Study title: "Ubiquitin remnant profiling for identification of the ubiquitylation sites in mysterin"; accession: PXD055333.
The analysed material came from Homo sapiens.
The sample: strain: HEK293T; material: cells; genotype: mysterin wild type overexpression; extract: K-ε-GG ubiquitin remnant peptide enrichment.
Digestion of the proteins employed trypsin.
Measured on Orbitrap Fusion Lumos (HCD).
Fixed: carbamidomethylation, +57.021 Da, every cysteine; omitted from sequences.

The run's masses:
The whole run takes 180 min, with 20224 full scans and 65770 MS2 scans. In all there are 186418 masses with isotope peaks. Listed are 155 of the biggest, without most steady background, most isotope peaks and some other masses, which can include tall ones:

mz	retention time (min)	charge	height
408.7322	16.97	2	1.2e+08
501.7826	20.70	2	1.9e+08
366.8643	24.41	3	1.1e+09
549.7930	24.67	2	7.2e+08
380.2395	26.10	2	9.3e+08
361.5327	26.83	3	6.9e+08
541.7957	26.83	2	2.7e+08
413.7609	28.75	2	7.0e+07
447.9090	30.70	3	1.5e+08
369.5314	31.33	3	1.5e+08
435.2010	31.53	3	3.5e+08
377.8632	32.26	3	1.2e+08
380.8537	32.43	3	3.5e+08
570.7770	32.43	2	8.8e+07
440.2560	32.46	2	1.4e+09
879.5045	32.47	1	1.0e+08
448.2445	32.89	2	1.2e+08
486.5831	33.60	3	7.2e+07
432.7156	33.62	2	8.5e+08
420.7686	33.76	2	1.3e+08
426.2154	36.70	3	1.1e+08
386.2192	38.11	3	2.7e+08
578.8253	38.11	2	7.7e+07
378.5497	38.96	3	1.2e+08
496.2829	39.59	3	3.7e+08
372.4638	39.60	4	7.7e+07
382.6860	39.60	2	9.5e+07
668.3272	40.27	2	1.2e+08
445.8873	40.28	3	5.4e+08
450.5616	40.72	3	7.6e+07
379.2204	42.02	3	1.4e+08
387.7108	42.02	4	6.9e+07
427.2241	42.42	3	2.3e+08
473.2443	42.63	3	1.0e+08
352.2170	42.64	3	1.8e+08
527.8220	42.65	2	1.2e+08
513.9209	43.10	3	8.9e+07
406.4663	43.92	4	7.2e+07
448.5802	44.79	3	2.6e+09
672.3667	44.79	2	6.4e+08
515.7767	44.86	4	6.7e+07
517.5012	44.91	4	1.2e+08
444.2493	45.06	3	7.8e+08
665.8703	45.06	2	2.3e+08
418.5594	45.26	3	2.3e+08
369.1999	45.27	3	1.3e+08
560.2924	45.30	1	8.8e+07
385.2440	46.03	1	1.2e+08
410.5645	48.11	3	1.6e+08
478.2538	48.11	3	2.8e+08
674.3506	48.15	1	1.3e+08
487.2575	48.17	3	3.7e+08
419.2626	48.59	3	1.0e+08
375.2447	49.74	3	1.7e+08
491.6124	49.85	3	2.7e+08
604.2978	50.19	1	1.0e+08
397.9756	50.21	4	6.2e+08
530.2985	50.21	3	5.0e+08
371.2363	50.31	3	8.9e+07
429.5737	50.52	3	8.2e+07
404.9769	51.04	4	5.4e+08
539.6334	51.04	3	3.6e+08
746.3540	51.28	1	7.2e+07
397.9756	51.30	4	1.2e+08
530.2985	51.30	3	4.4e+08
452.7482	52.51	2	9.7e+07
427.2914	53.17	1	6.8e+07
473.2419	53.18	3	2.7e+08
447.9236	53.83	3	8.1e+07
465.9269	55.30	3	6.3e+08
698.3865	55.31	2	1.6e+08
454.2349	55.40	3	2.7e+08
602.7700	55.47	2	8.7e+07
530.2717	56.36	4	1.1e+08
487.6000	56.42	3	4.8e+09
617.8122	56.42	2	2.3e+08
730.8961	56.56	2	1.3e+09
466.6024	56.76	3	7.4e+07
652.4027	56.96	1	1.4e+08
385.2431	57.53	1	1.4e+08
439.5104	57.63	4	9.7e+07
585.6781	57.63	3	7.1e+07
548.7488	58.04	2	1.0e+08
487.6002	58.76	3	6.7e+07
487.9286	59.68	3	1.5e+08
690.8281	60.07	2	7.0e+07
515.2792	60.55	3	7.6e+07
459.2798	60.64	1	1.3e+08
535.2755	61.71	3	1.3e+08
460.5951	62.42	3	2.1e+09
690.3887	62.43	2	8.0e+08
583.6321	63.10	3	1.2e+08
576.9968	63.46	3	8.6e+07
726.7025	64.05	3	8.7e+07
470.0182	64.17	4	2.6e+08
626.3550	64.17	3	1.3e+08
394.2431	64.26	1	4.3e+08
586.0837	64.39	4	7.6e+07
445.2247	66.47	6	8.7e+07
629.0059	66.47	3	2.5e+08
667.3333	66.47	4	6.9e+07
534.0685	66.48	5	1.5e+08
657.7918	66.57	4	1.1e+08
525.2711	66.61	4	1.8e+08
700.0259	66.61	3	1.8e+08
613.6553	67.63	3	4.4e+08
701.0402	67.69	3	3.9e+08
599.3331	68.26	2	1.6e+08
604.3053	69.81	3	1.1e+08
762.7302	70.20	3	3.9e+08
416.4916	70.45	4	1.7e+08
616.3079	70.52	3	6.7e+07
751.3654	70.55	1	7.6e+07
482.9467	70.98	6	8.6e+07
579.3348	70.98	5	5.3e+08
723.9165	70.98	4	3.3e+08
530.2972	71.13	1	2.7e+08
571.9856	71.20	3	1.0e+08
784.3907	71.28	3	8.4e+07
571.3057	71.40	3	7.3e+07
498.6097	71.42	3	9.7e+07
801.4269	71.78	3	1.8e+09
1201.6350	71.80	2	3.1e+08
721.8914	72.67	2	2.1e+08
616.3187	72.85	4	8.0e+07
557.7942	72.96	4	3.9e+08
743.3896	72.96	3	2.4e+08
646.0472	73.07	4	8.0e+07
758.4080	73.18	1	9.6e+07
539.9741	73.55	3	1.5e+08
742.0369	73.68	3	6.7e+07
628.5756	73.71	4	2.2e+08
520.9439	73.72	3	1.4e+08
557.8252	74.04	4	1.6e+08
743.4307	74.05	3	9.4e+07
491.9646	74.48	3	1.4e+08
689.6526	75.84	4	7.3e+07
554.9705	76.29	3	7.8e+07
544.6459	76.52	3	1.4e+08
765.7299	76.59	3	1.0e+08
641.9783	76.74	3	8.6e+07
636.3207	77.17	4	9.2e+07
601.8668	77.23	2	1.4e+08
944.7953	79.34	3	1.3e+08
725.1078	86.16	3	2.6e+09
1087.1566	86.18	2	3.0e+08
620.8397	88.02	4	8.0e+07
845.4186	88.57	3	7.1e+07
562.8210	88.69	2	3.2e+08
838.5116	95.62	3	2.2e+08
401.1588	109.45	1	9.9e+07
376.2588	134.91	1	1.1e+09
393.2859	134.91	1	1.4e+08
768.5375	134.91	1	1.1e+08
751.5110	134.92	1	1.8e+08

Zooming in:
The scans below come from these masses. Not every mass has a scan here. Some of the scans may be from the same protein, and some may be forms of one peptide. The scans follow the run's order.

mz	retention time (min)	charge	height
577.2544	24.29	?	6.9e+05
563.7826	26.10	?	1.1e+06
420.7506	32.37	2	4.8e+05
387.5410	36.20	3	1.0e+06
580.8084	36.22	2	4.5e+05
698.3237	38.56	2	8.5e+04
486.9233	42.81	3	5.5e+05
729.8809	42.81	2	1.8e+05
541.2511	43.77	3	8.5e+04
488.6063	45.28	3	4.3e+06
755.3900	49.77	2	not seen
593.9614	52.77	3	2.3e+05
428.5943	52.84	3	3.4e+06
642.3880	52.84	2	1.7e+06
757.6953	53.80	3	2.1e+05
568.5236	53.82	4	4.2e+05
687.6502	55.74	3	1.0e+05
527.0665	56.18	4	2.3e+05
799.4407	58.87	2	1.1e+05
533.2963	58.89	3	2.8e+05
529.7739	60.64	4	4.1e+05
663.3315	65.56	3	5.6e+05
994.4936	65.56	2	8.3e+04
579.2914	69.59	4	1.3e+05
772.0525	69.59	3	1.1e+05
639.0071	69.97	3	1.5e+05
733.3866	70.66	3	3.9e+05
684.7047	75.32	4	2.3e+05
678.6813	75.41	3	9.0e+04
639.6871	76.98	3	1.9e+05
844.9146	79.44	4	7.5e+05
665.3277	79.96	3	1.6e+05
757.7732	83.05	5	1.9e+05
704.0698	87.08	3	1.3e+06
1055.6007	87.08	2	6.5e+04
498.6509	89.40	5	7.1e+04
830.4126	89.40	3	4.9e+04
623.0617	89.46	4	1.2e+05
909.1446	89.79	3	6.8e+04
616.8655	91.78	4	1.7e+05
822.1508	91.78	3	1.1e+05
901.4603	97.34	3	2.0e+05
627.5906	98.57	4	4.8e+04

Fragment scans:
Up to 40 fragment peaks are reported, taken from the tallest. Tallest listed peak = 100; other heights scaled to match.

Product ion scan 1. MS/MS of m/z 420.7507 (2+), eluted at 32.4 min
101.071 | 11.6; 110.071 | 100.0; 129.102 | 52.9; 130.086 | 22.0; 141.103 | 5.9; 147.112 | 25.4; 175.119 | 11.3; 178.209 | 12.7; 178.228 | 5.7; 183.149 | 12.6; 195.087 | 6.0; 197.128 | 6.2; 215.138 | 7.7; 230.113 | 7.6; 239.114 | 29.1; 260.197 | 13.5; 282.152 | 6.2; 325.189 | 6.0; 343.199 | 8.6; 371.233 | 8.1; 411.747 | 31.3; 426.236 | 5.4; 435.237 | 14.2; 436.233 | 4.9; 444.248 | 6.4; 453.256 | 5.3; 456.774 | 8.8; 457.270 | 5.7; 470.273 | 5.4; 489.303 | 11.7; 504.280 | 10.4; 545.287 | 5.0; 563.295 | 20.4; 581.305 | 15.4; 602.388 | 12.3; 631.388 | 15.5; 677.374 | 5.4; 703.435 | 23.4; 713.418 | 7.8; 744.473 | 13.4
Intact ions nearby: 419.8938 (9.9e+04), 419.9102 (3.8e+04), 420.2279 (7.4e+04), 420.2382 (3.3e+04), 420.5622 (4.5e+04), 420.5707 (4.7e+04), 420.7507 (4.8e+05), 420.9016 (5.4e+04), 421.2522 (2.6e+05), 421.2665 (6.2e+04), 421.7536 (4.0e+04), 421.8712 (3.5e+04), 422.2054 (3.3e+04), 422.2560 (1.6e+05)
Ions assigned:
| m/z | ion |
|---|---|
| 147.112 | y1 |
| 260.197 | y2 |
| 489.303 | y4 |
| 602.388 | y5 |
| 703.435 | y6 |
| 239.114 | b2 |
| 581.305 | b5 |
| 129.102 | y1-H2O |
| 130.086 | y1-NH3 |
| 371.233 | y3-NH3 |
| 435.237 | b4-H2O |
| 563.295 | b5-H2O |
| 282.152 | b5-H2O²⁺ |
| 411.747 | prec-H2O²⁺ |
| 197.128 | internal-TL-H2O |
| 215.138 | internal-TL |
| 230.113 | internal-TQ |
| 325.189 | internal-LTQ-H2O |
| 343.199 | internal-LTQ |
| 444.248 | internal-TLTQ |
| 101.071 | imm. Q |
| 110.071 | imm. H |
Ranking:
* HTLTQIK: 95%
Source protein: T-complex protein 1 subunit zeta (CCT6A, P40227)

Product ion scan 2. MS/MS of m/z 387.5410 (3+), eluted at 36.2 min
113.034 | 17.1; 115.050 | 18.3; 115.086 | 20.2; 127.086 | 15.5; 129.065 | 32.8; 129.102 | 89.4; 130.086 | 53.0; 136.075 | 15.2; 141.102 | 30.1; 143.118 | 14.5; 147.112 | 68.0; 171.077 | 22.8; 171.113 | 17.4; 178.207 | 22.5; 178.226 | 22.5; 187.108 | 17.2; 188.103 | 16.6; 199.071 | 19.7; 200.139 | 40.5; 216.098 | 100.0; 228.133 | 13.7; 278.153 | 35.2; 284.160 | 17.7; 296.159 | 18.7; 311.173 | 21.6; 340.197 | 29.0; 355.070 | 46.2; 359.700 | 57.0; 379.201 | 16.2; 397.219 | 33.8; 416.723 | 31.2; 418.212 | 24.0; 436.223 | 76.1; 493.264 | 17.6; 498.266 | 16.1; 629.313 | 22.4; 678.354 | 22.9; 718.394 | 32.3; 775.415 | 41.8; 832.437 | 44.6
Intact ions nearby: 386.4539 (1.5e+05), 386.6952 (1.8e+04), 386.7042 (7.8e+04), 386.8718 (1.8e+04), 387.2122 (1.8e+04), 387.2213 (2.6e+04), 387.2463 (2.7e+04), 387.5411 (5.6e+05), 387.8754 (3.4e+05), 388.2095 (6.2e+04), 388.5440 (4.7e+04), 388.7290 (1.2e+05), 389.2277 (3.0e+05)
Ions assigned:
| m/z | ion |
|---|---|
| 147.112 | y1 |
| 278.153 | y2 |
| 379.201 | y3 |
| 436.223 | y4 |
| 678.354 | y5 |
| 775.415 | y6 |
| 832.437 | y7 |
| 416.723 | y7²⁺ |
| 216.098 | b2 |
| 129.102 | y1-H2O |
| 130.086 | y1-NH3 |
| 418.212 | y4-H2O |
| 199.071 | b2-NH3 |
| 311.173 | b3-H2O |
| 188.103 | a2 |
| 143.118 | internal-LG-CO |
| 171.113 | internal-LG |
| 200.139 | internal-NL-CO |
| 228.133 | internal-NL |
| 340.197 | internal-PK[GG] |
| 397.219 | internal-GPK[GG] |
| 498.266 | internal-PK[GG]GT |
Ranking:
* TNLGPK[GG]GTMK: 99%
Source protein: T-complex protein 1 subunit zeta (CCT6A, P40227) (or a close relative)

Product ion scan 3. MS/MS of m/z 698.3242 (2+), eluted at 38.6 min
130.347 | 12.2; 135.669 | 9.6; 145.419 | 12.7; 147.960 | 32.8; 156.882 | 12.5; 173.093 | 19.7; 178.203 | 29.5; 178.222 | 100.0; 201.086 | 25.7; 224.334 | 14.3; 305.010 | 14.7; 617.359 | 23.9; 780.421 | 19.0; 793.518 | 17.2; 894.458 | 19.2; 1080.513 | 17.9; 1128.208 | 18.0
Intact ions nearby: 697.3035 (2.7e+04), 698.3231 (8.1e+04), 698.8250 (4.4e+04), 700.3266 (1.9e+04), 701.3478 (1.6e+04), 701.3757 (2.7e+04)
Ions assigned:
| m/z | ion |
|---|---|
| 617.359 | y4 |
| 780.421 | y5 |
| 894.458 | y6 |
| 1080.513 | y8 |
| 201.086 | b2 |
| 173.093 | a2 |
Ranking:
* AEDGENYDIK[GG]K: 80%
* AEDGENYDIKK[GG]: 20%
The fragments leave the site open.
Source protein: Tubulin-specific chaperone A (TBCA, O75347)

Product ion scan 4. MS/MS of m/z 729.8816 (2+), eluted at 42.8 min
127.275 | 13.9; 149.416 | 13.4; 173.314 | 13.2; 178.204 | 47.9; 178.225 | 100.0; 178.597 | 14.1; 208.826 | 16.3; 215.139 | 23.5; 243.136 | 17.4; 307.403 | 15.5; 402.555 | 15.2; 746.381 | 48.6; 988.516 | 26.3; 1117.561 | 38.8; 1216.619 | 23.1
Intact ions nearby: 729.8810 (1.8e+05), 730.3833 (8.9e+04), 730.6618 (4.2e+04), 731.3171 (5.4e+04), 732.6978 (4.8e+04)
Ions assigned:
| m/z | ion |
|---|---|
| 746.381 | y6 |
| 988.516 | y7 |
| 1117.561 | y8 |
| 1216.619 | y9 |
| 243.136 | b2 |
| 215.139 | a2 |
Ranking:
* ELVEK[GG]NSQLER: 90%
Source protein: TSC22 domain family protein 3 (TSC22D3, Q99576)

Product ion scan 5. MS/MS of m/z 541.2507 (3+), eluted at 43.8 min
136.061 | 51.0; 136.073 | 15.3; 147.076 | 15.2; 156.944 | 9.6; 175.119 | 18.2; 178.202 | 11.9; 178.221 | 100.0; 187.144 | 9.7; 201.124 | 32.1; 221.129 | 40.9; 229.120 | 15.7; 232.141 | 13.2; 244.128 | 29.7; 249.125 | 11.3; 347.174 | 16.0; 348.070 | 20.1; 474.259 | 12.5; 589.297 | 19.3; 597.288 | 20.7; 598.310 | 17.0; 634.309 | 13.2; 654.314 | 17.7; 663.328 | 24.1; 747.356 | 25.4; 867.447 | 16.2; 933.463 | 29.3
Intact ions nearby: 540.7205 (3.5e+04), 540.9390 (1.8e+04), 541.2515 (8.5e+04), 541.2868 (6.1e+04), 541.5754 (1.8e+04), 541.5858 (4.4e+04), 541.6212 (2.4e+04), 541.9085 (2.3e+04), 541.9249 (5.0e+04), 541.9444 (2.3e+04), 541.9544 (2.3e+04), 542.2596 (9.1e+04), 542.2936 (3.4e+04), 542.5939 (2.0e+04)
Ions assigned:
| m/z | ion |
|---|---|
| 175.119 | y1 |
| 474.259 | y4 |
| 933.463 | y7 |
| 597.288 | y9²⁺ |
| 654.314 | y11²⁺ |
| 747.356 | y13²⁺ |
| 229.120 | y4-NH3²⁺ |
| 136.073 | imm. Y |
Ranking:
* GAGEGGPYGCK[GG]DALR: 90%
Source protein: Protein FAM83D (FAM83D, Q9H4H8)

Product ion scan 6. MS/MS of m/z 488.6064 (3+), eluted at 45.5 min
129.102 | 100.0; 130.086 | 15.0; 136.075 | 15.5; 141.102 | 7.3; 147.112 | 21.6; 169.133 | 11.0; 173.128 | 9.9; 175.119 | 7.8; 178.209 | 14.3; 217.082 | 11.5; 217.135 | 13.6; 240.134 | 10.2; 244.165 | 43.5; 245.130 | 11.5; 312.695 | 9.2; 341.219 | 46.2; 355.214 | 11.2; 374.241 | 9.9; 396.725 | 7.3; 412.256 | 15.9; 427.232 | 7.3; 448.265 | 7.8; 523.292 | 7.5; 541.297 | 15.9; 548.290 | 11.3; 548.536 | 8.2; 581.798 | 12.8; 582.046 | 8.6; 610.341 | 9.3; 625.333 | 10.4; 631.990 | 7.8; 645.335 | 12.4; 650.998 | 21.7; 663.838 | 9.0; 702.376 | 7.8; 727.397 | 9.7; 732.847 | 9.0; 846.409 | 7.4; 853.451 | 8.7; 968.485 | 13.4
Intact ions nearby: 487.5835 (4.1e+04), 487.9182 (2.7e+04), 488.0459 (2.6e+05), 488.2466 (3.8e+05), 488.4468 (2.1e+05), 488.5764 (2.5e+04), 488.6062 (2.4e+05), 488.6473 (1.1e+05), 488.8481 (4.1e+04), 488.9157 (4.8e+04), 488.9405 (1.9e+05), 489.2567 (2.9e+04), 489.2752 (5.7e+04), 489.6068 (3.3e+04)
Ions assigned:
| m/z | ion |
|---|---|
| 147.112 | y1 |
| 244.165 | y2 |
| 341.219 | y3 |
| 412.256 | y4 |
| 541.297 | y5 |
| 727.397 | y7 |
| 610.341 | y10²⁺ |
| 245.130 | b2 |
| 129.102 | y1-H2O |
| 130.086 | y1-NH3 |
| 523.292 | y5-H2O |
| 217.135 | a2 |
Ranking:
* LMHK[GG]LSVEAPPK: 99%
Source protein: IST1 homolog (IST1, P53990)

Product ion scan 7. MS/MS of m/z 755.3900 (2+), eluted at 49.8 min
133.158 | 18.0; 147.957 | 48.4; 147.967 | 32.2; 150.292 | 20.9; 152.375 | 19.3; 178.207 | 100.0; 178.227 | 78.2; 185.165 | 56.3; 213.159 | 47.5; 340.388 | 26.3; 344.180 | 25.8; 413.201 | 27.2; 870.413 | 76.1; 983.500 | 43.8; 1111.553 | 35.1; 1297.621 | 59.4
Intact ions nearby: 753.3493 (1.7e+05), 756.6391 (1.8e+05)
Ions assigned:
| m/z | ion |
|---|---|
| 870.413 | y6 |
| 983.500 | y7 |
| 1111.553 | y8 |
| 1297.621 | y10 |
| 213.159 | b2 |
| 185.165 | a2 |
Ranking:
* IVADQLCAK[GG]YSK: 50%
* IVADQLCAKYSK[GG]: 40%
The fragments leave the site open.
Source protein: IST1 homolog (IST1, P53990)

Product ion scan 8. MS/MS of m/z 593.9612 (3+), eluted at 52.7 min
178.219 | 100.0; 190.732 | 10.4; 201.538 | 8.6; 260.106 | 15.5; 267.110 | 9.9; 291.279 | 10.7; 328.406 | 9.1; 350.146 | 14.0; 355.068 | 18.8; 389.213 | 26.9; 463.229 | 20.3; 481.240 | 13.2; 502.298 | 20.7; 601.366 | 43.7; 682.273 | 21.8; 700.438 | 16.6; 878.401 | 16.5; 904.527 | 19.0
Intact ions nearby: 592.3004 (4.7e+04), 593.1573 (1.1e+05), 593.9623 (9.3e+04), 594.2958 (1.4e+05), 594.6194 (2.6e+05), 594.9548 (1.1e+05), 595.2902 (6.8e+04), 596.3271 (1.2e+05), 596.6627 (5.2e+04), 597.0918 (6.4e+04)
Ions assigned:
| m/z | ion |
|---|---|
| 389.213 | y3 |
| 502.298 | y4 |
| 601.366 | y5 |
| 700.438 | y6 |
| 904.527 | y8 |
| 260.106 | b2 |
Ranking:
* VCGDSDK[GG]GFVVINQK: 90%
Source protein: T-complex protein 1 subunit zeta (CCT6A, P40227)

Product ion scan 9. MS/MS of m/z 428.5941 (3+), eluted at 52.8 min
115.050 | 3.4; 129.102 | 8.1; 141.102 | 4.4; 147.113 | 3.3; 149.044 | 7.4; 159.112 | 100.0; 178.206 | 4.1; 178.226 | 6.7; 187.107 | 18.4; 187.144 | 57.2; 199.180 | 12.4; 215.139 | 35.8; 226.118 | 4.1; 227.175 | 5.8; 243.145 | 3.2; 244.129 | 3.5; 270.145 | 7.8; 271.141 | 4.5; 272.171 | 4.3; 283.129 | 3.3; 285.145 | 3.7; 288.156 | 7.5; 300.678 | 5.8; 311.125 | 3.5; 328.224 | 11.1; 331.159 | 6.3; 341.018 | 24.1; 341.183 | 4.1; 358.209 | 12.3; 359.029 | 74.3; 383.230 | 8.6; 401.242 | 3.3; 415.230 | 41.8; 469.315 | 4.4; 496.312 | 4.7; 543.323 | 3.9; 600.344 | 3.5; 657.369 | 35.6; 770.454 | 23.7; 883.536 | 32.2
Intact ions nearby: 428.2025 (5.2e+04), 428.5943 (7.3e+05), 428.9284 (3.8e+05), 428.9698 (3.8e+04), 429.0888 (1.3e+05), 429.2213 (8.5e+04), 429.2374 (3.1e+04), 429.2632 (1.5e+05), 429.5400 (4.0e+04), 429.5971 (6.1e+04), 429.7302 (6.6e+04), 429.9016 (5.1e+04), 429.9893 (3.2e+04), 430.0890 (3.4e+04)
Ions assigned:
| m/z | ion |
|---|---|
| 147.113 | y1 |
| 358.209 | y3 |
| 415.230 | y4 |
| 657.369 | y5 |
| 770.454 | y6 |
| 883.536 | y7 |
| 187.107 | b2 |
| 288.156 | b3 |
| 401.242 | b4 |
| 129.102 | y1-H2O |
| 243.145 | y2-H2O |
| 244.129 | y2-NH3 |
| 341.183 | y3-NH3 |
| 270.145 | b3-H2O |
| 383.230 | b4-H2O |
| 496.312 | b5-H2O |
| 159.112 | a2 |
| 187.144 | internal-TL-CO |
| 199.180 | internal-LL-CO |
| 215.139 | internal-TL |
| 227.175 | internal-LL |
| 328.224 | internal-TLL |
| 469.315 | internal-LIK[GG] |
Ranking:
* SVTLLIK[GG]GPNK: 99%
Source protein: T-complex protein 1 subunit zeta (CCT6A, P40227)

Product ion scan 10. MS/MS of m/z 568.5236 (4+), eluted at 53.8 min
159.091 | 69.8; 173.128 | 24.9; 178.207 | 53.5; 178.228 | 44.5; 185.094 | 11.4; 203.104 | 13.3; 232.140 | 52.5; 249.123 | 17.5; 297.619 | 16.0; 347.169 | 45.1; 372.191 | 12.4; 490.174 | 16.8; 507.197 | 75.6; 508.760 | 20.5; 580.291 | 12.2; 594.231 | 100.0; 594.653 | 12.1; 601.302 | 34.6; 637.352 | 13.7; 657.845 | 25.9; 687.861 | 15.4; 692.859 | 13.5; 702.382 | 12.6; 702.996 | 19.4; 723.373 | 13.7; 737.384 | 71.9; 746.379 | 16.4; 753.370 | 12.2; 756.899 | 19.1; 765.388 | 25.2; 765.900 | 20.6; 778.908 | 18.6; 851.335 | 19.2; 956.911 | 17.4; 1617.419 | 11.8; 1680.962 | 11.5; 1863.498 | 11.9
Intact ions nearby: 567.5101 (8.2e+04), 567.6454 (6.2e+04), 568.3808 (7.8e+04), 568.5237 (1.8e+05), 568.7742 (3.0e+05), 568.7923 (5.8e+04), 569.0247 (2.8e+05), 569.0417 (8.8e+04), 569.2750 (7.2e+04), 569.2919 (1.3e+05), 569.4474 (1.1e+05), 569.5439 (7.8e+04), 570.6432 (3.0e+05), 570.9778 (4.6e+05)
Ions assigned:
| m/z | ion |
|---|---|
| 232.140 | y2 |
| 347.169 | y3 |
| 507.197 | y4 |
| 594.231 | y5 |
| 297.619 | y5²⁺ |
| 490.174 | y4-NH3 |
| 372.191 | b3-H2O |
| 580.291 | b5-H2O |
| 737.384 | b13-H2O²⁺ |
| 249.123 | a2 |
| 159.091 | imm. W |
Ranking:
* EFLAHSAK[GG]VHSVAWSCDGR: 90%
Source protein: THO complex subunit 3 (THOC3, Q96J01)

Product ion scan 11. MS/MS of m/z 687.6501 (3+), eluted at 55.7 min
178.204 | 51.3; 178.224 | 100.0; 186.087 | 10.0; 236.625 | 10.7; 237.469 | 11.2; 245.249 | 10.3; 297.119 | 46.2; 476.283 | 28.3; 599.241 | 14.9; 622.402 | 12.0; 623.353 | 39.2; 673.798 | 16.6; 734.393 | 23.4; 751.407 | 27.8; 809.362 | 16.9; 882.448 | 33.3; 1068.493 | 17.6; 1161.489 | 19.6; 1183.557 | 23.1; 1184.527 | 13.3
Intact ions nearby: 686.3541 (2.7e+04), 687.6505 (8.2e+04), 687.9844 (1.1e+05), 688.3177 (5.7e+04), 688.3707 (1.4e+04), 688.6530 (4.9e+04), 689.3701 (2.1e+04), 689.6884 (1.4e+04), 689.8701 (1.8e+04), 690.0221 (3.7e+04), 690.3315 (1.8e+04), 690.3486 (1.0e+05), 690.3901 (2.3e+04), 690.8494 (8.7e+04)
Ions assigned:
| m/z | ion |
|---|---|
| 476.283 | y3 |
| 623.353 | y4 |
| 751.407 | y5 |
| 882.448 | y6 |
| 1183.557 | y9 |
| 673.798 | y10²⁺ |
| 186.087 | b2 |
| 734.393 | y5-NH3 |
| 297.119 | b3-NH3 |
| 1161.489 | b11-H2O |
Ranking:
* QGQISSNYDDAMQFSK[GG]K: 90%
Source protein: Zinc finger protein 281 (ZNF281, Q9Y2X9)

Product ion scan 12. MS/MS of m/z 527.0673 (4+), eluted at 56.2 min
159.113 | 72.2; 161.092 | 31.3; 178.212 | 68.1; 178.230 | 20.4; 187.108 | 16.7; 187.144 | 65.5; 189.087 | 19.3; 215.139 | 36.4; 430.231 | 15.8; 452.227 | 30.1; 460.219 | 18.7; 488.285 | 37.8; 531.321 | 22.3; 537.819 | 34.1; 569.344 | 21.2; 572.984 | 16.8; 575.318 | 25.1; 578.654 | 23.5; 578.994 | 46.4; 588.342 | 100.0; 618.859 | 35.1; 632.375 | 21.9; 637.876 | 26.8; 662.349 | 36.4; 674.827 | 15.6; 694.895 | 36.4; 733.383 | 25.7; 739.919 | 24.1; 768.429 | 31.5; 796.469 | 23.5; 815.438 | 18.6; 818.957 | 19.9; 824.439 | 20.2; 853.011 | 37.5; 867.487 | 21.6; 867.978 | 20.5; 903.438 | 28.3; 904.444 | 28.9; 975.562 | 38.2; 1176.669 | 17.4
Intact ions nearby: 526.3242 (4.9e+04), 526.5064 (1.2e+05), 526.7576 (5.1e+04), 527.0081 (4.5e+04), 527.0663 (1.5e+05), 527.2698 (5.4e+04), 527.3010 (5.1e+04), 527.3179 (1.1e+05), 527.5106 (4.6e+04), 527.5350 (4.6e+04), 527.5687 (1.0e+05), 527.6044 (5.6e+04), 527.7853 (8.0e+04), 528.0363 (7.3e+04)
Ions assigned:
| m/z | ion |
|---|---|
| 618.859 | y11²⁺ |
| 739.919 | y12²⁺ |
| 796.469 | y13²⁺ |
| 531.321 | y13³⁺ |
| 853.011 | y14²⁺ |
| 187.108 | b2 |
| 569.344 | b10²⁺ |
| 159.113 | a2 |
Ranking:
* SVTLLIK[GG]GPNKHTLTQIK: 90%
Source protein: T-complex protein 1 subunit zeta (CCT6A, P40227)

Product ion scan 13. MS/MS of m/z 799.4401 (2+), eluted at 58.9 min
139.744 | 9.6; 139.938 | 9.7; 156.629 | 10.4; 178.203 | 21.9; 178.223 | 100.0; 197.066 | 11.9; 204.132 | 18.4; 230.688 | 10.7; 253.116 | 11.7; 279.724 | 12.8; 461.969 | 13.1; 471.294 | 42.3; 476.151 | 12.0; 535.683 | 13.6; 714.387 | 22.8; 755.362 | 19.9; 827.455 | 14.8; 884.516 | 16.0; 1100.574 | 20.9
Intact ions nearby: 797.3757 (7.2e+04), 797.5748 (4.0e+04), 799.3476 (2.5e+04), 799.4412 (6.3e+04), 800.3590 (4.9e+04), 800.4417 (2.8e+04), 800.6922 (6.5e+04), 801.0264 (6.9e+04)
Ions assigned:
| m/z | ion |
|---|---|
| 204.132 | y2 |
| 471.294 | y5 |
| 714.387 | y8 |
| 827.455 | y9 |
| 1100.574 | y11 |
| 884.516 | b7 |
Ranking:
* LAAK[GG]CILAGDPAVGK: 90%
Source protein: Intraflagellar transport protein 27 homolog (IFT27, Q9BW83)

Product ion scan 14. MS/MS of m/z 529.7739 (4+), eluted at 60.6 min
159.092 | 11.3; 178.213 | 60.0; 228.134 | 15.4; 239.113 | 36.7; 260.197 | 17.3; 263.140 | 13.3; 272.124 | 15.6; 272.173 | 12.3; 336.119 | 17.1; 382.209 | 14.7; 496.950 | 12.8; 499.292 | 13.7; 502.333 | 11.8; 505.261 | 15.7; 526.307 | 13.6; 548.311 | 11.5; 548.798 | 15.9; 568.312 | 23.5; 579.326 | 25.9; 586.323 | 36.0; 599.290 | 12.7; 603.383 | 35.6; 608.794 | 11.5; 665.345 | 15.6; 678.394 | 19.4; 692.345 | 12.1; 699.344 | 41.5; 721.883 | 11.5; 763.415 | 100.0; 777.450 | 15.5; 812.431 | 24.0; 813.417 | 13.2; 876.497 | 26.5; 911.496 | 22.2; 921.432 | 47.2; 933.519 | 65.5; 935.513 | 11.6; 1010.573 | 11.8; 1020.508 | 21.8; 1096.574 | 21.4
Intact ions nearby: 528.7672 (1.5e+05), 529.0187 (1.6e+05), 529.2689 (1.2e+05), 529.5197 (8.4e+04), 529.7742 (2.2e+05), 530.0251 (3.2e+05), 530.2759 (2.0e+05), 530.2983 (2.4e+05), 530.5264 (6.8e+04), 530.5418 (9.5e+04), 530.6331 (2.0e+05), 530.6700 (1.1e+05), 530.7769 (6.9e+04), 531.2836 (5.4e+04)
Ions assigned:
| m/z | ion |
|---|---|
| 260.197 | y2 |
| 502.333 | y3 |
| 603.383 | y4 |
| 763.415 | y5 |
| 382.209 | y5²⁺ |
| 876.497 | y6 |
| 933.519 | y7 |
| 1096.574 | y8 |
| 548.798 | y8²⁺ |
| 499.292 | b4 |
| 586.323 | b5 |
| 921.432 | b8 |
| 1020.508 | b9 |
| 568.312 | b5-H2O |
| 263.140 | internal-VY |
| 272.124 | internal-GDV |
| 336.119 | internal-YGD |
Ranking:
* KIQESYGDVYGICTK[GG]LK: 99%
Source protein: Plasma membrane calcium-transporting ATPase 1 (ATP2B1, P20020)

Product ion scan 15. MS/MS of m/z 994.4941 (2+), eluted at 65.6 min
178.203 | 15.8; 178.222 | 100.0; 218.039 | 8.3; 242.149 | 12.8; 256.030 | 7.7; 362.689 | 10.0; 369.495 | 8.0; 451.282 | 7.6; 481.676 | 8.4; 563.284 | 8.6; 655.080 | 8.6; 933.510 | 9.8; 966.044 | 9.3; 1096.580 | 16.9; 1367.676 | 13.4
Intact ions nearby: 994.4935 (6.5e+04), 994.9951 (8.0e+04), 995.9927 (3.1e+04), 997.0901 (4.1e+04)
Ions assigned:
| m/z | ion |
|---|---|
| 933.510 | y7 |
| 1096.580 | y8 |
| 1367.676 | y11 |
| 242.149 | b2 |
Ranking:
* IQESYGDVYGICTK[GG]LK: 85%
* IQESYGDVYGICTKLK[GG]: 5%
The fragments leave the site open.
Source protein: Plasma membrane calcium-transporting ATPase 1 (ATP2B1, P20020)

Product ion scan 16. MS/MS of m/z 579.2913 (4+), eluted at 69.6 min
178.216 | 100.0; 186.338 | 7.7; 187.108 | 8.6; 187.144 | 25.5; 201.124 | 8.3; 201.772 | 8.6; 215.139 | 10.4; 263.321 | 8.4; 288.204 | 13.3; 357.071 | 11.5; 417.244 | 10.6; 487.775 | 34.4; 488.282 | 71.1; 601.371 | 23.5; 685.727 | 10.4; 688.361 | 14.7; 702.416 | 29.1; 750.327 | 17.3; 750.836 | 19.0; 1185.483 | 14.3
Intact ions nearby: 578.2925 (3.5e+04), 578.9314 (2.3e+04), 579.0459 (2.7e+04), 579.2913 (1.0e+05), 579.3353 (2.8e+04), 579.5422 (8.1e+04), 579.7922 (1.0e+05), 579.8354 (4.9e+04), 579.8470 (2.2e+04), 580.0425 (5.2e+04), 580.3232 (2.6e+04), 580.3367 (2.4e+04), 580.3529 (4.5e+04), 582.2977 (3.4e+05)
Ions assigned:
| m/z | ion |
|---|---|
| 288.204 | y2 |
| 417.244 | y3 |
| 488.282 | y4 |
| 601.371 | y5 |
| 702.416 | y6 |
| 750.327 | b13²⁺ |
Ranking:
* NSLK[GG]EANHDGDFGITLAELR: 90%
Source protein: Plasma membrane calcium-transporting ATPase 1 (ATP2B1, P20020)

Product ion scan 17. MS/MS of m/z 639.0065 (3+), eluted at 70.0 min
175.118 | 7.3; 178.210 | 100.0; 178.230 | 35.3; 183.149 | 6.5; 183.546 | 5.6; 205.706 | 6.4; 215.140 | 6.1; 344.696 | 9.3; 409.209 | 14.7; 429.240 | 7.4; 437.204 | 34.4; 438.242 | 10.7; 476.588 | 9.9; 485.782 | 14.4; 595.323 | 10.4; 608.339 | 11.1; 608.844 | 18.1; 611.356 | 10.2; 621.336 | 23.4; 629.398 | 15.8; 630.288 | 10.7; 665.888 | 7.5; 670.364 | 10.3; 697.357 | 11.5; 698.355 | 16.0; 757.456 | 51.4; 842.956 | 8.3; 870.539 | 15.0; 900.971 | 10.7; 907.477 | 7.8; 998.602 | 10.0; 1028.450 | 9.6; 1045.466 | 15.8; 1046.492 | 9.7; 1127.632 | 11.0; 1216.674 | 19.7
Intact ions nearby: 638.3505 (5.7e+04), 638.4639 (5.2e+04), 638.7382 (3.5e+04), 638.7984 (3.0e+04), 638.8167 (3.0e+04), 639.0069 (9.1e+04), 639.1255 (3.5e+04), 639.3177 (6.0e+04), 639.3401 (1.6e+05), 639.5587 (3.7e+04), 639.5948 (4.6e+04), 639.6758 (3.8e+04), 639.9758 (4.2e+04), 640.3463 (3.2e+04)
Ions assigned:
| m/z | ion |
|---|---|
| 175.118 | y1 |
| 629.398 | y5 |
| 757.456 | y6 |
| 870.539 | y7 |
| 998.602 | y8 |
| 1127.632 | y9 |
| 1045.466 | b8 |
| 1028.450 | b8-NH3 |
Ranking:
* K[GG]GTQCVEQIQELVLR: 90%
Source protein: BRCA2 and CDKN1A-interacting protein (BCCIP, Q9P287)

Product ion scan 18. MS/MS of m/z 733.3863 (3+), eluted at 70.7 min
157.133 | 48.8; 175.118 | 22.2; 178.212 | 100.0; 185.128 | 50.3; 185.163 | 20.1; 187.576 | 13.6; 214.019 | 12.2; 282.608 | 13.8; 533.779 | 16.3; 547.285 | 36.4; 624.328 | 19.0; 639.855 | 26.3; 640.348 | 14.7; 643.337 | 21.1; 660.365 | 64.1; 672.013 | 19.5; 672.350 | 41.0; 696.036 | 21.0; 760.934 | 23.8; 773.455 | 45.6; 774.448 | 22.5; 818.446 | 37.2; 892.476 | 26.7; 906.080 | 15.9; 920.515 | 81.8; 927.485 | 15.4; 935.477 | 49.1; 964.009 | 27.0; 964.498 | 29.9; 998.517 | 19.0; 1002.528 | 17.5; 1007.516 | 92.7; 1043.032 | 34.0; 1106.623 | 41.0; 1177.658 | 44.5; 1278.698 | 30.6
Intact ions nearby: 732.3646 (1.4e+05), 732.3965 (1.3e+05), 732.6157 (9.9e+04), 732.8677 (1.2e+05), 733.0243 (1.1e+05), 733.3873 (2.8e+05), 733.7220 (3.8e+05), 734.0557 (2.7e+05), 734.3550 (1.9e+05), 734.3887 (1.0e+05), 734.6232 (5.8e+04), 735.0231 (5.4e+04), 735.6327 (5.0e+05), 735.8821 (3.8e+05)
Ions assigned:
| m/z | ion |
|---|---|
| 175.118 | y1 |
| 547.285 | y4 |
| 660.365 | y5 |
| 773.455 | y6 |
| 920.515 | y7 |
| 1106.623 | y9 |
| 1177.658 | y10 |
| 1278.698 | y11 |
| 639.855 | y11²⁺ |
| 760.934 | y12²⁺ |
| 818.446 | y13²⁺ |
| 935.477 | y15²⁺ |
| 964.009 | y16²⁺ |
| 1007.516 | y17²⁺ |
| 672.013 | y17³⁺ |
| 1043.032 | y18²⁺ |
| 185.128 | b2 |
| 643.337 | y5-NH3 |
| 998.517 | y17-H2O²⁺ |
| 157.133 | a2 |
| 672.350 | y17³⁺ iso1 |
Ranking:
* LASGSFDK[GG]TASVFLLEKDR: 99%
Source protein: THO complex subunit 3 (THOC3, Q96J01)

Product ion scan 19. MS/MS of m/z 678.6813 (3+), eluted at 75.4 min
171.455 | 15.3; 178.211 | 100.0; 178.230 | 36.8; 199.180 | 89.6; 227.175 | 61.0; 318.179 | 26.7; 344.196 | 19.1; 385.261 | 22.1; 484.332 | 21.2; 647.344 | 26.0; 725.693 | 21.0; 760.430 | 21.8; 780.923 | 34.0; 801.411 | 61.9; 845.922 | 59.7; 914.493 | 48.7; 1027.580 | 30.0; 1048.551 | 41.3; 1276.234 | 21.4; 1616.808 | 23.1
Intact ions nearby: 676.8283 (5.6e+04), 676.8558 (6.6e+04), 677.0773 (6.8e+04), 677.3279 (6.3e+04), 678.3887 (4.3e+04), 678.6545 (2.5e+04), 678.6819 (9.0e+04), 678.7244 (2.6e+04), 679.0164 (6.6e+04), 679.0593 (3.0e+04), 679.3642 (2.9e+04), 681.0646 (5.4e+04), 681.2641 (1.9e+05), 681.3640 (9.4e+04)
Ions assigned:
| m/z | ion |
|---|---|
| 318.179 | y3 |
| 1048.551 | y9 |
| 845.922 | y14²⁺ |
| 344.196 | b2 |
Ranking:
* TK[GG]YDNLHLEDLFIGNK: 60%
Source protein: Nucleoside diphosphate kinase homolog 7 (NME7, Q9Y5B8), if the peptide is right

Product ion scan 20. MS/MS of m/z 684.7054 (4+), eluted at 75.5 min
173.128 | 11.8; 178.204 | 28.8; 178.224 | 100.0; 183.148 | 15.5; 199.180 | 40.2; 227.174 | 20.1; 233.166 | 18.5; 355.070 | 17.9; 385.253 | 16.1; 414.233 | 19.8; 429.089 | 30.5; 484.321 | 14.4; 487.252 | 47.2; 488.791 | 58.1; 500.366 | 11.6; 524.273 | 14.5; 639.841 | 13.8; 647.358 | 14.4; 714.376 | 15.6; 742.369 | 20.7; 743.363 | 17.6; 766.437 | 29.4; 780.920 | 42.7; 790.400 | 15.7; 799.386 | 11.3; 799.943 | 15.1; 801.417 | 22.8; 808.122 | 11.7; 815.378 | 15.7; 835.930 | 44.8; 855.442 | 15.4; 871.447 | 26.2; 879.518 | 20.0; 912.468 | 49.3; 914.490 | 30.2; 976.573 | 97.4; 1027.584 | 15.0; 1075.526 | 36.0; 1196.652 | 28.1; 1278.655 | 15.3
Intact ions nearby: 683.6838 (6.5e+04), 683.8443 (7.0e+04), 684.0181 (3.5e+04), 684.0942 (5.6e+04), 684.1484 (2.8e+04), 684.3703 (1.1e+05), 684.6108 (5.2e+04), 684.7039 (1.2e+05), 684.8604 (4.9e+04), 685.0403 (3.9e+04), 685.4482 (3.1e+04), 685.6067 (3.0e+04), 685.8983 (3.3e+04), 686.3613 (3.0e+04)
Ions assigned: nothing assigned
Ranking: no confident match

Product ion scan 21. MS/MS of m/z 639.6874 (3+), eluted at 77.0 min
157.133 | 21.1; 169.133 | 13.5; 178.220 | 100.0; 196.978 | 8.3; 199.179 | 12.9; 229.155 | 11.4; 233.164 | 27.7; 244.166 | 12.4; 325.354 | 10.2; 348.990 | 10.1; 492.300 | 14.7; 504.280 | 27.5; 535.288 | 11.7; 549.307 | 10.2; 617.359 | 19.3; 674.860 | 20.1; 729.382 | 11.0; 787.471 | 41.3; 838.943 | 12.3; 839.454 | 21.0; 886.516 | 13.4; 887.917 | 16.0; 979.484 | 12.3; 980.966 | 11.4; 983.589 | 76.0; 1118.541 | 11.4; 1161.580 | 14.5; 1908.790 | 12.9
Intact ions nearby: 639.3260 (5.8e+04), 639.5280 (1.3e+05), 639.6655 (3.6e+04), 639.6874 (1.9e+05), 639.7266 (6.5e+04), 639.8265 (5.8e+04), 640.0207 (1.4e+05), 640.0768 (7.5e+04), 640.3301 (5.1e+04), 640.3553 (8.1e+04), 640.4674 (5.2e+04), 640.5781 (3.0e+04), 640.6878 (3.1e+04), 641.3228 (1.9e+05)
Ions assigned:
| m/z | ion |
|---|---|
| 504.280 | y4 |
| 617.359 | y5 |
| 787.471 | y7 |
| 983.589 | y9 |
| 492.300 | y9²⁺ |
| 233.164 | a2 |
Ranking:
* FLNDTTK[GG]PVGLLLSER: 90%
Source protein: BRCA2 and CDKN1A-interacting protein (BCCIP, Q9P287)

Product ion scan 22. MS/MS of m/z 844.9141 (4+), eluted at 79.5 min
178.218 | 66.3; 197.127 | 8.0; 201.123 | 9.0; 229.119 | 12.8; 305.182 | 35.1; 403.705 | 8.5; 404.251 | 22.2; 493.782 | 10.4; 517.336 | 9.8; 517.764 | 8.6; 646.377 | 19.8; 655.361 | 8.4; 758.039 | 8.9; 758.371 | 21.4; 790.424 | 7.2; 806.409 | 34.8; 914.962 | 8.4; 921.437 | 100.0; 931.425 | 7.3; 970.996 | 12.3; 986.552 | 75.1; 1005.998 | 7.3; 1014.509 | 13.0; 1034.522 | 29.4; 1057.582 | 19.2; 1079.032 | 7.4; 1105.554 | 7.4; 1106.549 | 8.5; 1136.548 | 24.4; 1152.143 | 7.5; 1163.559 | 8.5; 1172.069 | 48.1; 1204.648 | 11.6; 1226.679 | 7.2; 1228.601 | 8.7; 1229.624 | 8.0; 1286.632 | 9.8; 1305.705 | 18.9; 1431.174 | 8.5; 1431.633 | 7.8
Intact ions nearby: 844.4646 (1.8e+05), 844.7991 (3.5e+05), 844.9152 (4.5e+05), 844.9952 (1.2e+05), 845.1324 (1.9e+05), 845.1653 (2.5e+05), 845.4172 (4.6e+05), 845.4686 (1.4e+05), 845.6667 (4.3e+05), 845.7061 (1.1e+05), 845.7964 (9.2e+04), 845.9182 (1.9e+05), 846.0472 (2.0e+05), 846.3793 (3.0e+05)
Ions assigned:
| m/z | ion |
|---|---|
| 305.182 | y3 |
| 404.251 | y4 |
| 517.336 | y5 |
| 646.377 | y6 |
| 806.409 | y7 |
| 403.705 | y7²⁺ |
| 921.437 | y8 |
| 1034.522 | y9 |
| 517.764 | y9²⁺ |
| 1105.554 | y10 |
| 197.127 | b2 |
| 970.996 | b16²⁺ |
| 1014.509 | b17²⁺ |
| 1079.032 | b18²⁺ |
| 1136.548 | b19²⁺ |
| 758.039 | b19³⁺ |
| 1172.069 | b20²⁺ |
| 1228.601 | b21²⁺ |
| 201.123 | y2-NH3 |
| 1431.174 | y24-H2O²⁺ |
| 1005.998 | b17-NH3²⁺ |
| 1163.559 | b20-NH3²⁺ |
| 229.119 | internal-LD |
| 758.371 | b19³⁺ iso1 |
| 1106.549 | y10 iso1 |
Ranking:
* VPTISINK[GG]TEGCHIYLSEDALDCEIVSAK: 90%
Source protein: Adenylyl cyclase-associated protein 2 (CAP2, P40123)

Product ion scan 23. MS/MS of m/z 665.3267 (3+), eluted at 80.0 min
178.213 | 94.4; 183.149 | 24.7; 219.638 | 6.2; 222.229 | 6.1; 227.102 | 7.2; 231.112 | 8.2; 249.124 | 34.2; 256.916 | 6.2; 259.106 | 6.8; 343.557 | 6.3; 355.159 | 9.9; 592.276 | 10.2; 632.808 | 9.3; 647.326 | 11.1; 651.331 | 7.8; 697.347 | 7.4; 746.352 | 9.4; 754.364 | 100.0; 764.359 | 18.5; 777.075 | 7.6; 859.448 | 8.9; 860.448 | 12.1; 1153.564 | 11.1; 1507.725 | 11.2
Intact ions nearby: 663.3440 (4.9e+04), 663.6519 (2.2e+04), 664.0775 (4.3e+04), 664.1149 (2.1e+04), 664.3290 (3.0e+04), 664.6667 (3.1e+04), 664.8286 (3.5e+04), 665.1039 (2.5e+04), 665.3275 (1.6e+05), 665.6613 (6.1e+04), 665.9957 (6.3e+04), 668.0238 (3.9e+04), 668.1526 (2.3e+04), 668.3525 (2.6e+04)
Ions assigned:
| m/z | ion |
|---|---|
| 592.276 | y5 |
| 764.359 | y7 |
| 1153.564 | y9 |
| 1507.725 | y12 |
| 754.364 | y12²⁺ |
| 746.352 | y7-H2O |
| 632.808 | y10-NH3²⁺ |
| 259.106 | b2-H2O |
| 249.124 | a2 |
| 227.102 | internal-PE |
| 355.159 | internal-PEQ |
Ranking:
* EFPIPEQFK[GG]TAWDGSK: 90%
Source protein: Adenylyl cyclase-associated protein 2 (CAP2, P40123)

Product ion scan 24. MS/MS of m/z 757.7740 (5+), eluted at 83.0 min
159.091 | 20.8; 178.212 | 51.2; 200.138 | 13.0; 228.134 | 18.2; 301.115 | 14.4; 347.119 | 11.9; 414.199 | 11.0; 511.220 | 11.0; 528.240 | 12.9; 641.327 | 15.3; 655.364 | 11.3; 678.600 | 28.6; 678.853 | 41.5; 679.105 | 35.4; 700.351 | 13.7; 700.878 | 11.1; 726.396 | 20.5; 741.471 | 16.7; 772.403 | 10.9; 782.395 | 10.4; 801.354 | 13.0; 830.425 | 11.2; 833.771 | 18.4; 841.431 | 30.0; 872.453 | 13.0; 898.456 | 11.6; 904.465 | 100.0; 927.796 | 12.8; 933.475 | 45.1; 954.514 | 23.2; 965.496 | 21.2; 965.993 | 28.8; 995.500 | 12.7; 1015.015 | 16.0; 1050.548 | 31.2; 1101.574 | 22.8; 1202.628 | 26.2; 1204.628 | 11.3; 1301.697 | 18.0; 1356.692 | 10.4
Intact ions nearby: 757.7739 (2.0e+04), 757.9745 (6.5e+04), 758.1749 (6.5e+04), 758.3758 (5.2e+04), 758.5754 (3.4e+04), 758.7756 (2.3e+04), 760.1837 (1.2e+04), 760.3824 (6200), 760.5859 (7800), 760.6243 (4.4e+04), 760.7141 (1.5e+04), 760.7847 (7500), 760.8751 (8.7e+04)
Ions assigned:
| m/z | ion |
|---|---|
| 655.364 | y4 |
| 726.396 | y5 |
| 841.431 | y6 |
| 954.514 | y7 |
| 1101.574 | y8 |
| 1202.628 | y9 |
| 1301.697 | y10 |
| 965.496 | y16²⁺ |
| 1050.548 | y18²⁺ |
| 833.771 | y22³⁺ |
| 904.465 | y24³⁺ |
| 933.475 | y25³⁺ |
| 995.500 | y26³⁺ |
| 301.115 | b3 |
| 414.199 | b4 |
| 528.240 | b5 |
| 641.327 | b6 |
| 801.354 | b7 |
| 511.220 | b5-NH3 |
| 200.138 | internal-NI-CO |
| 228.134 | internal-NI |
| 347.119 | internal-CW |
| 159.091 | imm. W |
| 965.993 | y16²⁺ iso1 |
Ranking:
* GENINICWSPDGQTIAVGNKDDVVTFIDAK[GG]THR: 99%
Source protein: THO complex subunit 3 (THOC3, Q96J01)

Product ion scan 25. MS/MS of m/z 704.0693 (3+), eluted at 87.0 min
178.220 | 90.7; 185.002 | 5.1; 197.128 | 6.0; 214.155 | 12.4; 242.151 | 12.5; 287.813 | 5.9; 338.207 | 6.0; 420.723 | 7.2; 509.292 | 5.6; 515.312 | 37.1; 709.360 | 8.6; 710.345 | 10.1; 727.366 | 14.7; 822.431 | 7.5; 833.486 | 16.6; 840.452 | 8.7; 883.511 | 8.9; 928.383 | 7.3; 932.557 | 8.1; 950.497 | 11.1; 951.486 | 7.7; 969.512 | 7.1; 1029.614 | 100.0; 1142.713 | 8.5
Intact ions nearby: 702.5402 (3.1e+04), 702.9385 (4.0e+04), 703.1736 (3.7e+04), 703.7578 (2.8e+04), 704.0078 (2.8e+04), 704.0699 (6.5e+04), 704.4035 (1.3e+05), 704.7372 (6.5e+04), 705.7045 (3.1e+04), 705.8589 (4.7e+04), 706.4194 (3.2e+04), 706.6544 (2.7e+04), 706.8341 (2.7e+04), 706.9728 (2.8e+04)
Ions assigned:
| m/z | ion |
|---|---|
| 833.486 | y6 |
| 932.557 | y7 |
| 1029.614 | y8 |
| 515.312 | y8²⁺ |
| 1142.713 | y9 |
| 242.151 | b2 |
| 727.366 | b6 |
| 840.452 | b7 |
| 338.207 | b3-NH3 |
| 709.360 | b6-H2O |
| 710.345 | b6-NH3 |
| 822.431 | b7-H2O |
| 950.497 | b8-H2O |
| 951.486 | b8-NH3 |
| 214.155 | a2 |
| 197.128 | internal-PV |
Ranking:
* QILENELQIPVSK[GG]MLLK: 90%
Source protein: FAS-associated factor 1 (FAF1, Q9UNN5)

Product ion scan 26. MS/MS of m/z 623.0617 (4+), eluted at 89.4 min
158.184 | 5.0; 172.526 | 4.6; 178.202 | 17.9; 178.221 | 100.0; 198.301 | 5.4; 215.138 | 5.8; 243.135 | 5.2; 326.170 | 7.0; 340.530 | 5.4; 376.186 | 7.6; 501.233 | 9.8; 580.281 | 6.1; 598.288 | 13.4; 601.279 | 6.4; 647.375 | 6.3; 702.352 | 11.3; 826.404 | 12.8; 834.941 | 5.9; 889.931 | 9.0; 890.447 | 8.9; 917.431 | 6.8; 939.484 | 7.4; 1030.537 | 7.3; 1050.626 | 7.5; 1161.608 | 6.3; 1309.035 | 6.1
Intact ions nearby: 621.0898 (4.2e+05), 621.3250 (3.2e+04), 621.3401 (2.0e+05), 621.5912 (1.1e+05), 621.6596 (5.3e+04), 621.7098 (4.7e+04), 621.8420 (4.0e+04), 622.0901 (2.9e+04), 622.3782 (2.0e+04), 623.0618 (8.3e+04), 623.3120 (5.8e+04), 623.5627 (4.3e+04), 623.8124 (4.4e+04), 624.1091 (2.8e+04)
Ions assigned:
| m/z | ion |
|---|---|
| 917.431 | y6 |
| 1030.537 | y7 |
| 580.281 | y8²⁺ |
| 702.352 | y10²⁺ |
| 889.931 | y13²⁺ |
| 501.233 | b4 |
| 598.288 | b5 |
| 826.404 | b7 |
| 939.484 | b8 |
Ranking:
* KQDEPIDLFMIEIMEMK[GG]HK: 98%
Source protein: T-complex protein 1 subunit zeta (CCT6A, P40227)

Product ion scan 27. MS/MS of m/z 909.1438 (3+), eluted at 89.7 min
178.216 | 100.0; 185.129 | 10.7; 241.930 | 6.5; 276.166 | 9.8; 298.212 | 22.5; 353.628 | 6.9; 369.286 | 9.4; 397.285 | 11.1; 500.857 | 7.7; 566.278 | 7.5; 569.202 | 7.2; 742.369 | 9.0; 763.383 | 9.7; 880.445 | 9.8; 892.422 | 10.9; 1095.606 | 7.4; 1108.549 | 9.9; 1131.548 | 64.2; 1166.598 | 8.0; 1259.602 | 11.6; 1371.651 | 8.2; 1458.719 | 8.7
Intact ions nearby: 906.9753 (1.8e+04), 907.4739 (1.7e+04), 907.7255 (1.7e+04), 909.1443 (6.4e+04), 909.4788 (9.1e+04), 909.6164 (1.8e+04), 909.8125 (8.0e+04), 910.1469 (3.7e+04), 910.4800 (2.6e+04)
Ions assigned:
| m/z | ion |
|---|---|
| 276.166 | y2 |
| 763.383 | y6 |
| 892.422 | y7 |
| 1131.548 | y10 |
| 566.278 | y10²⁺ |
| 1259.602 | y11 |
| 1458.719 | y13 |
| 1108.549 | y19²⁺ |
| 185.129 | b2 |
| 298.212 | b3 |
| 397.285 | b4 |
| 369.286 | a4 |
Ranking:
* LALVISELEGK[GG]AQQPAAELMQDTR: 90%
Source protein: Tripartite motif-containing protein 26 (TRIM26, Q12899)

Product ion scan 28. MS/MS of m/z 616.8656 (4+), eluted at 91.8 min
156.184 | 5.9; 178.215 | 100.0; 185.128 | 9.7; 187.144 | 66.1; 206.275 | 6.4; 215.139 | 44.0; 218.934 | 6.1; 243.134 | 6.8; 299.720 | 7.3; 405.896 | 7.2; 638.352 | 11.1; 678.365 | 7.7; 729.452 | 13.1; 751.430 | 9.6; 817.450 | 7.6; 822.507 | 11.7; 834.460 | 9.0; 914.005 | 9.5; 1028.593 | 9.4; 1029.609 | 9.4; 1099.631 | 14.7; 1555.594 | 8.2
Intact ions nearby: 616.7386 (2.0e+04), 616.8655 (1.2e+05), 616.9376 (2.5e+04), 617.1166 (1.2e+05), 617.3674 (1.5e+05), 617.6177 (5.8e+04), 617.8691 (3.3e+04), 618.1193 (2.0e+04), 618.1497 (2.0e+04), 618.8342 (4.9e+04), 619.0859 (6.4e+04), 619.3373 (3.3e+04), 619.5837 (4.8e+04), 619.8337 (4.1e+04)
Ions assigned:
| m/z | ion |
|---|---|
| 729.452 | y6 |
| 1028.593 | y9 |
| 1099.631 | y10 |
| 215.139 | b2 |
| 187.144 | a2 |
Ranking:
* TLALIKPDAISK[GG]AGEIIEIINK: 35%
* TLALIK[GG]PDAISKAGEIIEIINK: 25%
The fragments leave the site open.
Source protein: Nucleoside diphosphate kinase homolog 7 (NME7, Q9Y5B8), if the peptide is right

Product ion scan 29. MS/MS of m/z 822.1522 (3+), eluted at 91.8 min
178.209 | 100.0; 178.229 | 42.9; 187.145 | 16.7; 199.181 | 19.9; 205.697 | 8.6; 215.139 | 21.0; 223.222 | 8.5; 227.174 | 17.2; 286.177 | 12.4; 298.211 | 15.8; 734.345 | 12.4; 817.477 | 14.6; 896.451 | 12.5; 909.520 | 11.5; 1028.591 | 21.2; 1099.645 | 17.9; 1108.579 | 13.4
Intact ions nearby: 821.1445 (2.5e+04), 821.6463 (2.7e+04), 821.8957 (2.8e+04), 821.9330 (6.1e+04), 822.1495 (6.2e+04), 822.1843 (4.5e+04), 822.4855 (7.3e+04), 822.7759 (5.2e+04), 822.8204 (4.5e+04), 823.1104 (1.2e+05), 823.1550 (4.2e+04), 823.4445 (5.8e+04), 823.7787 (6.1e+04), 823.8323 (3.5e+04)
Ions assigned:
| m/z | ion |
|---|---|
| 1028.591 | y9 |
| 1099.645 | y10 |
| 215.139 | b2 |
| 286.177 | b3 |
| 187.145 | a2 |
| 298.211 | internal-LAL |
Ranking:
* TLALIKPDAISK[GG]AGEIIEIINK: 45%
* TLALIK[GG]PDAISKAGEIIEIINK: 15%
The fragments leave the site open.
Source protein: Nucleoside diphosphate kinase homolog 7 (NME7, Q9Y5B8), if the peptide is right

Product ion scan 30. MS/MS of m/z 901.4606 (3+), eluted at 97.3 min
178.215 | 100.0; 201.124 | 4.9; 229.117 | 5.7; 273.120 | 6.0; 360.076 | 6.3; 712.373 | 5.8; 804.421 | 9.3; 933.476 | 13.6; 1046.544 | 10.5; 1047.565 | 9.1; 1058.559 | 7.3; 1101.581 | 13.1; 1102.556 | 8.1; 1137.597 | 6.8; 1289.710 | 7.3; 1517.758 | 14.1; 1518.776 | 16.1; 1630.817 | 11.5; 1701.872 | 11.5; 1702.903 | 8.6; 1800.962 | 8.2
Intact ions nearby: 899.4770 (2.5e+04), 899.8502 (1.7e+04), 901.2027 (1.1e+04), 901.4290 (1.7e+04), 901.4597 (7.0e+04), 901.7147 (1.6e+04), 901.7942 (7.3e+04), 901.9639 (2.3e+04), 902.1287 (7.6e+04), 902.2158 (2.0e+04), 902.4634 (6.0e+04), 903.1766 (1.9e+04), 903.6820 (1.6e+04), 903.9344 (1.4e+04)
Ions assigned:
| m/z | ion |
|---|---|
| 804.421 | y7 |
| 933.476 | y8 |
| 1046.544 | y9 |
| 1517.758 | y12 |
| 1630.817 | y13 |
| 1701.872 | y14 |
| 1800.962 | y15 |
| 1101.581 | y20²⁺ |
| 229.117 | b2 |
| 201.124 | a2 |
| 273.120 | internal-NSA |
Ranking:
* LDNSASGASVVAIDNK[GG]IEQAMDLVK: 90%
Source protein: TSC22 domain family protein 3 (TSC22D3, Q99576)

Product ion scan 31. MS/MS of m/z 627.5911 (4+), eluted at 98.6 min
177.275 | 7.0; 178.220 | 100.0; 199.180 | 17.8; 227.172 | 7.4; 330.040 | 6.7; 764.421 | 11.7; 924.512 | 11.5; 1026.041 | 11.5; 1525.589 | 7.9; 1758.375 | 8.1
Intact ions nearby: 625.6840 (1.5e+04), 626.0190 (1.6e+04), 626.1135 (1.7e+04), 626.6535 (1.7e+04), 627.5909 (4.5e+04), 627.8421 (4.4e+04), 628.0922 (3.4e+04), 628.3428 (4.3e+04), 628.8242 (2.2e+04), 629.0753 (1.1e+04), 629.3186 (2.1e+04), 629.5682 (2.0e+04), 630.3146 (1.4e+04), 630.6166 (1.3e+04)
Ions assigned:
| m/z | ion |
|---|---|
| 764.421 | y6 |
| 1026.041 | y17²⁺ |
| 227.172 | b2 |
| 199.180 | a2 |
Ranking:
* IITEGFEAAKEK[GG]ALQFLEEVK: 30%
* IITEGFEAAK[GG]EKALQFLEEVK: 30%
The fragments leave the site open.
Source protein: T-complex protein 1 subunit zeta (CCT6A, P40227), if the peptide is right

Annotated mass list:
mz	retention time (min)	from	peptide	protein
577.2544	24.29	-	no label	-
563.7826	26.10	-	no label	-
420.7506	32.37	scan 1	HTLTQIK	CCT6A
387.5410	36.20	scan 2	TNLGPK[GG]GTMK	CCT6A (or a close relative)
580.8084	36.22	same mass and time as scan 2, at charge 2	TNLGPK[GG]GTMK	CCT6A (or a close relative)
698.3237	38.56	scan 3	AEDGENYDIK[GG]K (site uncertain)	TBCA
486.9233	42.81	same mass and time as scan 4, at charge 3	ELVEK[GG]NSQLER	TSC22D3
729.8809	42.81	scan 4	ELVEK[GG]NSQLER	TSC22D3
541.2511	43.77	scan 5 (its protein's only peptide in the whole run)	GAGEGGPYGCK[GG]DALR	FAM83D (rests on one peptide)
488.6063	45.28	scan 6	LMHK[GG]LSVEAPPK	IST1
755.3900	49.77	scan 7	IVADQLCAK[GG]YSK (site uncertain)	IST1
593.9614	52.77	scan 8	VCGDSDK[GG]GFVVINQK	CCT6A
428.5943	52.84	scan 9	SVTLLIK[GG]GPNK	CCT6A
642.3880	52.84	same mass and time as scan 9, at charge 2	SVTLLIK[GG]GPNK	CCT6A
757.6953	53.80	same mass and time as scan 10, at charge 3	EFLAHSAK[GG]VHSVAWSCDGR	THOC3
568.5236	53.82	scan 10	EFLAHSAK[GG]VHSVAWSCDGR	THOC3
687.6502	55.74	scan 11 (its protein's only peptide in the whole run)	QGQISSNYDDAMQFSK[GG]K	ZNF281 (rests on one peptide)
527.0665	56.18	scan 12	SVTLLIK[GG]GPNKHTLTQIK	CCT6A
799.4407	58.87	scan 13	LAAK[GG]CILAGDPAVGK	IFT27
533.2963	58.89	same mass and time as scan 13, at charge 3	LAAK[GG]CILAGDPAVGK	IFT27
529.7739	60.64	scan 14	KIQESYGDVYGICTK[GG]LK	ATP2B1
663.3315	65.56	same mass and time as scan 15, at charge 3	IQESYGDVYGICTK[GG]LK (site uncertain)	ATP2B1
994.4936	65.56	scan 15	IQESYGDVYGICTK[GG]LK (site uncertain)	ATP2B1
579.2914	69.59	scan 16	NSLK[GG]EANHDGDFGITLAELR	ATP2B1
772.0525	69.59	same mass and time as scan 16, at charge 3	NSLK[GG]EANHDGDFGITLAELR	ATP2B1
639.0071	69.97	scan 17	K[GG]GTQCVEQIQELVLR	BCCIP
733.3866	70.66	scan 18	LASGSFDK[GG]TASVFLLEKDR	THOC3
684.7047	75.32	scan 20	no label	-
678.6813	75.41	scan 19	TK[GG]YDNLHLEDLFIGNK (uncertain)	NME7, if the peptide is right
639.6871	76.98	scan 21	FLNDTTK[GG]PVGLLLSER	BCCIP
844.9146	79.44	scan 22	VPTISINK[GG]TEGCHIYLSEDALDCEIVSAK	CAP2
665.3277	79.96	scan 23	EFPIPEQFK[GG]TAWDGSK	CAP2
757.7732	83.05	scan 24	GENINICWSPDGQTIAVGNKDDVVTFIDAK[GG]THR	THOC3
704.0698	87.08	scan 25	QILENELQIPVSK[GG]MLLK	FAF1
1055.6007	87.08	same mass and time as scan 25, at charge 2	QILENELQIPVSK[GG]MLLK	FAF1
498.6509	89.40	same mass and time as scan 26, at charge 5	KQDEPIDLFMIEIMEMK[GG]HK	CCT6A
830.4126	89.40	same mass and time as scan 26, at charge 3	KQDEPIDLFMIEIMEMK[GG]HK	CCT6A
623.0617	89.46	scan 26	KQDEPIDLFMIEIMEMK[GG]HK	CCT6A
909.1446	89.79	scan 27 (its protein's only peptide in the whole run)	LALVISELEGK[GG]AQQPAAELMQDTR	TRIM26 (rests on one peptide)
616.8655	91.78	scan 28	TLALIKPDAISK[GG]AGEIIEIINK (only a guess)	NME7, if the peptide is right
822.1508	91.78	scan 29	TLALIKPDAISK[GG]AGEIIEIINK (only a guess)	NME7, if the peptide is right
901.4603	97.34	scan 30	LDNSASGASVVAIDNK[GG]IEQAMDLVK	TSC22D3
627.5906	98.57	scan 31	IITEGFEAAKEK[GG]ALQFLEEVK (only a guess)	CCT6A, if the peptide is right

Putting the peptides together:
- Scans 1, 2, 8, 9, 12 and 26: 6 peptides of T-complex protein 1 subunit zeta (CCT6A, P40227). These scans cover residues 36-45, 181-199, 281-295 and 371-388 of its 531 residues. 1 of the peptides could also come from a close relative. Scan 31 may belong here too.
- Scans 4 and 30: 2 peptides of TSC22 domain family protein 3 (TSC22D3, Q99576). These scans cover residues 38-62 and 82-92 of its 134 residues.
- Scans 6 and 7: 2 peptides of IST1 homolog (IST1, P53990). These scans cover residues 119-130 and 148-159 of its 364 residues.
- Scans 10, 18 and 24: 3 peptides of THO complex subunit 3 (THOC3, Q96J01). These scans cover residues 50-68, 70-88 and 142-174 of its 351 residues.
- Scans 14, 15 and 16: 3 peptides of Plasma membrane calcium-transporting ATPase 1 (ATP2B1, P20020). These scans cover residues 16-35 and 48-64 of its 1220 residues.
- Scans 17 and 21: 2 peptides of BRCA2 and CDKN1A-interacting protein (BCCIP, Q9P287). These scans cover residues 137-151 and 168-183 of its 314 residues.
- Scans 22 and 23: 2 peptides of Adenylyl cyclase-associated protein 2 (CAP2, P40123). These scans cover residues 408-436 and 452-467 of its 477 residues.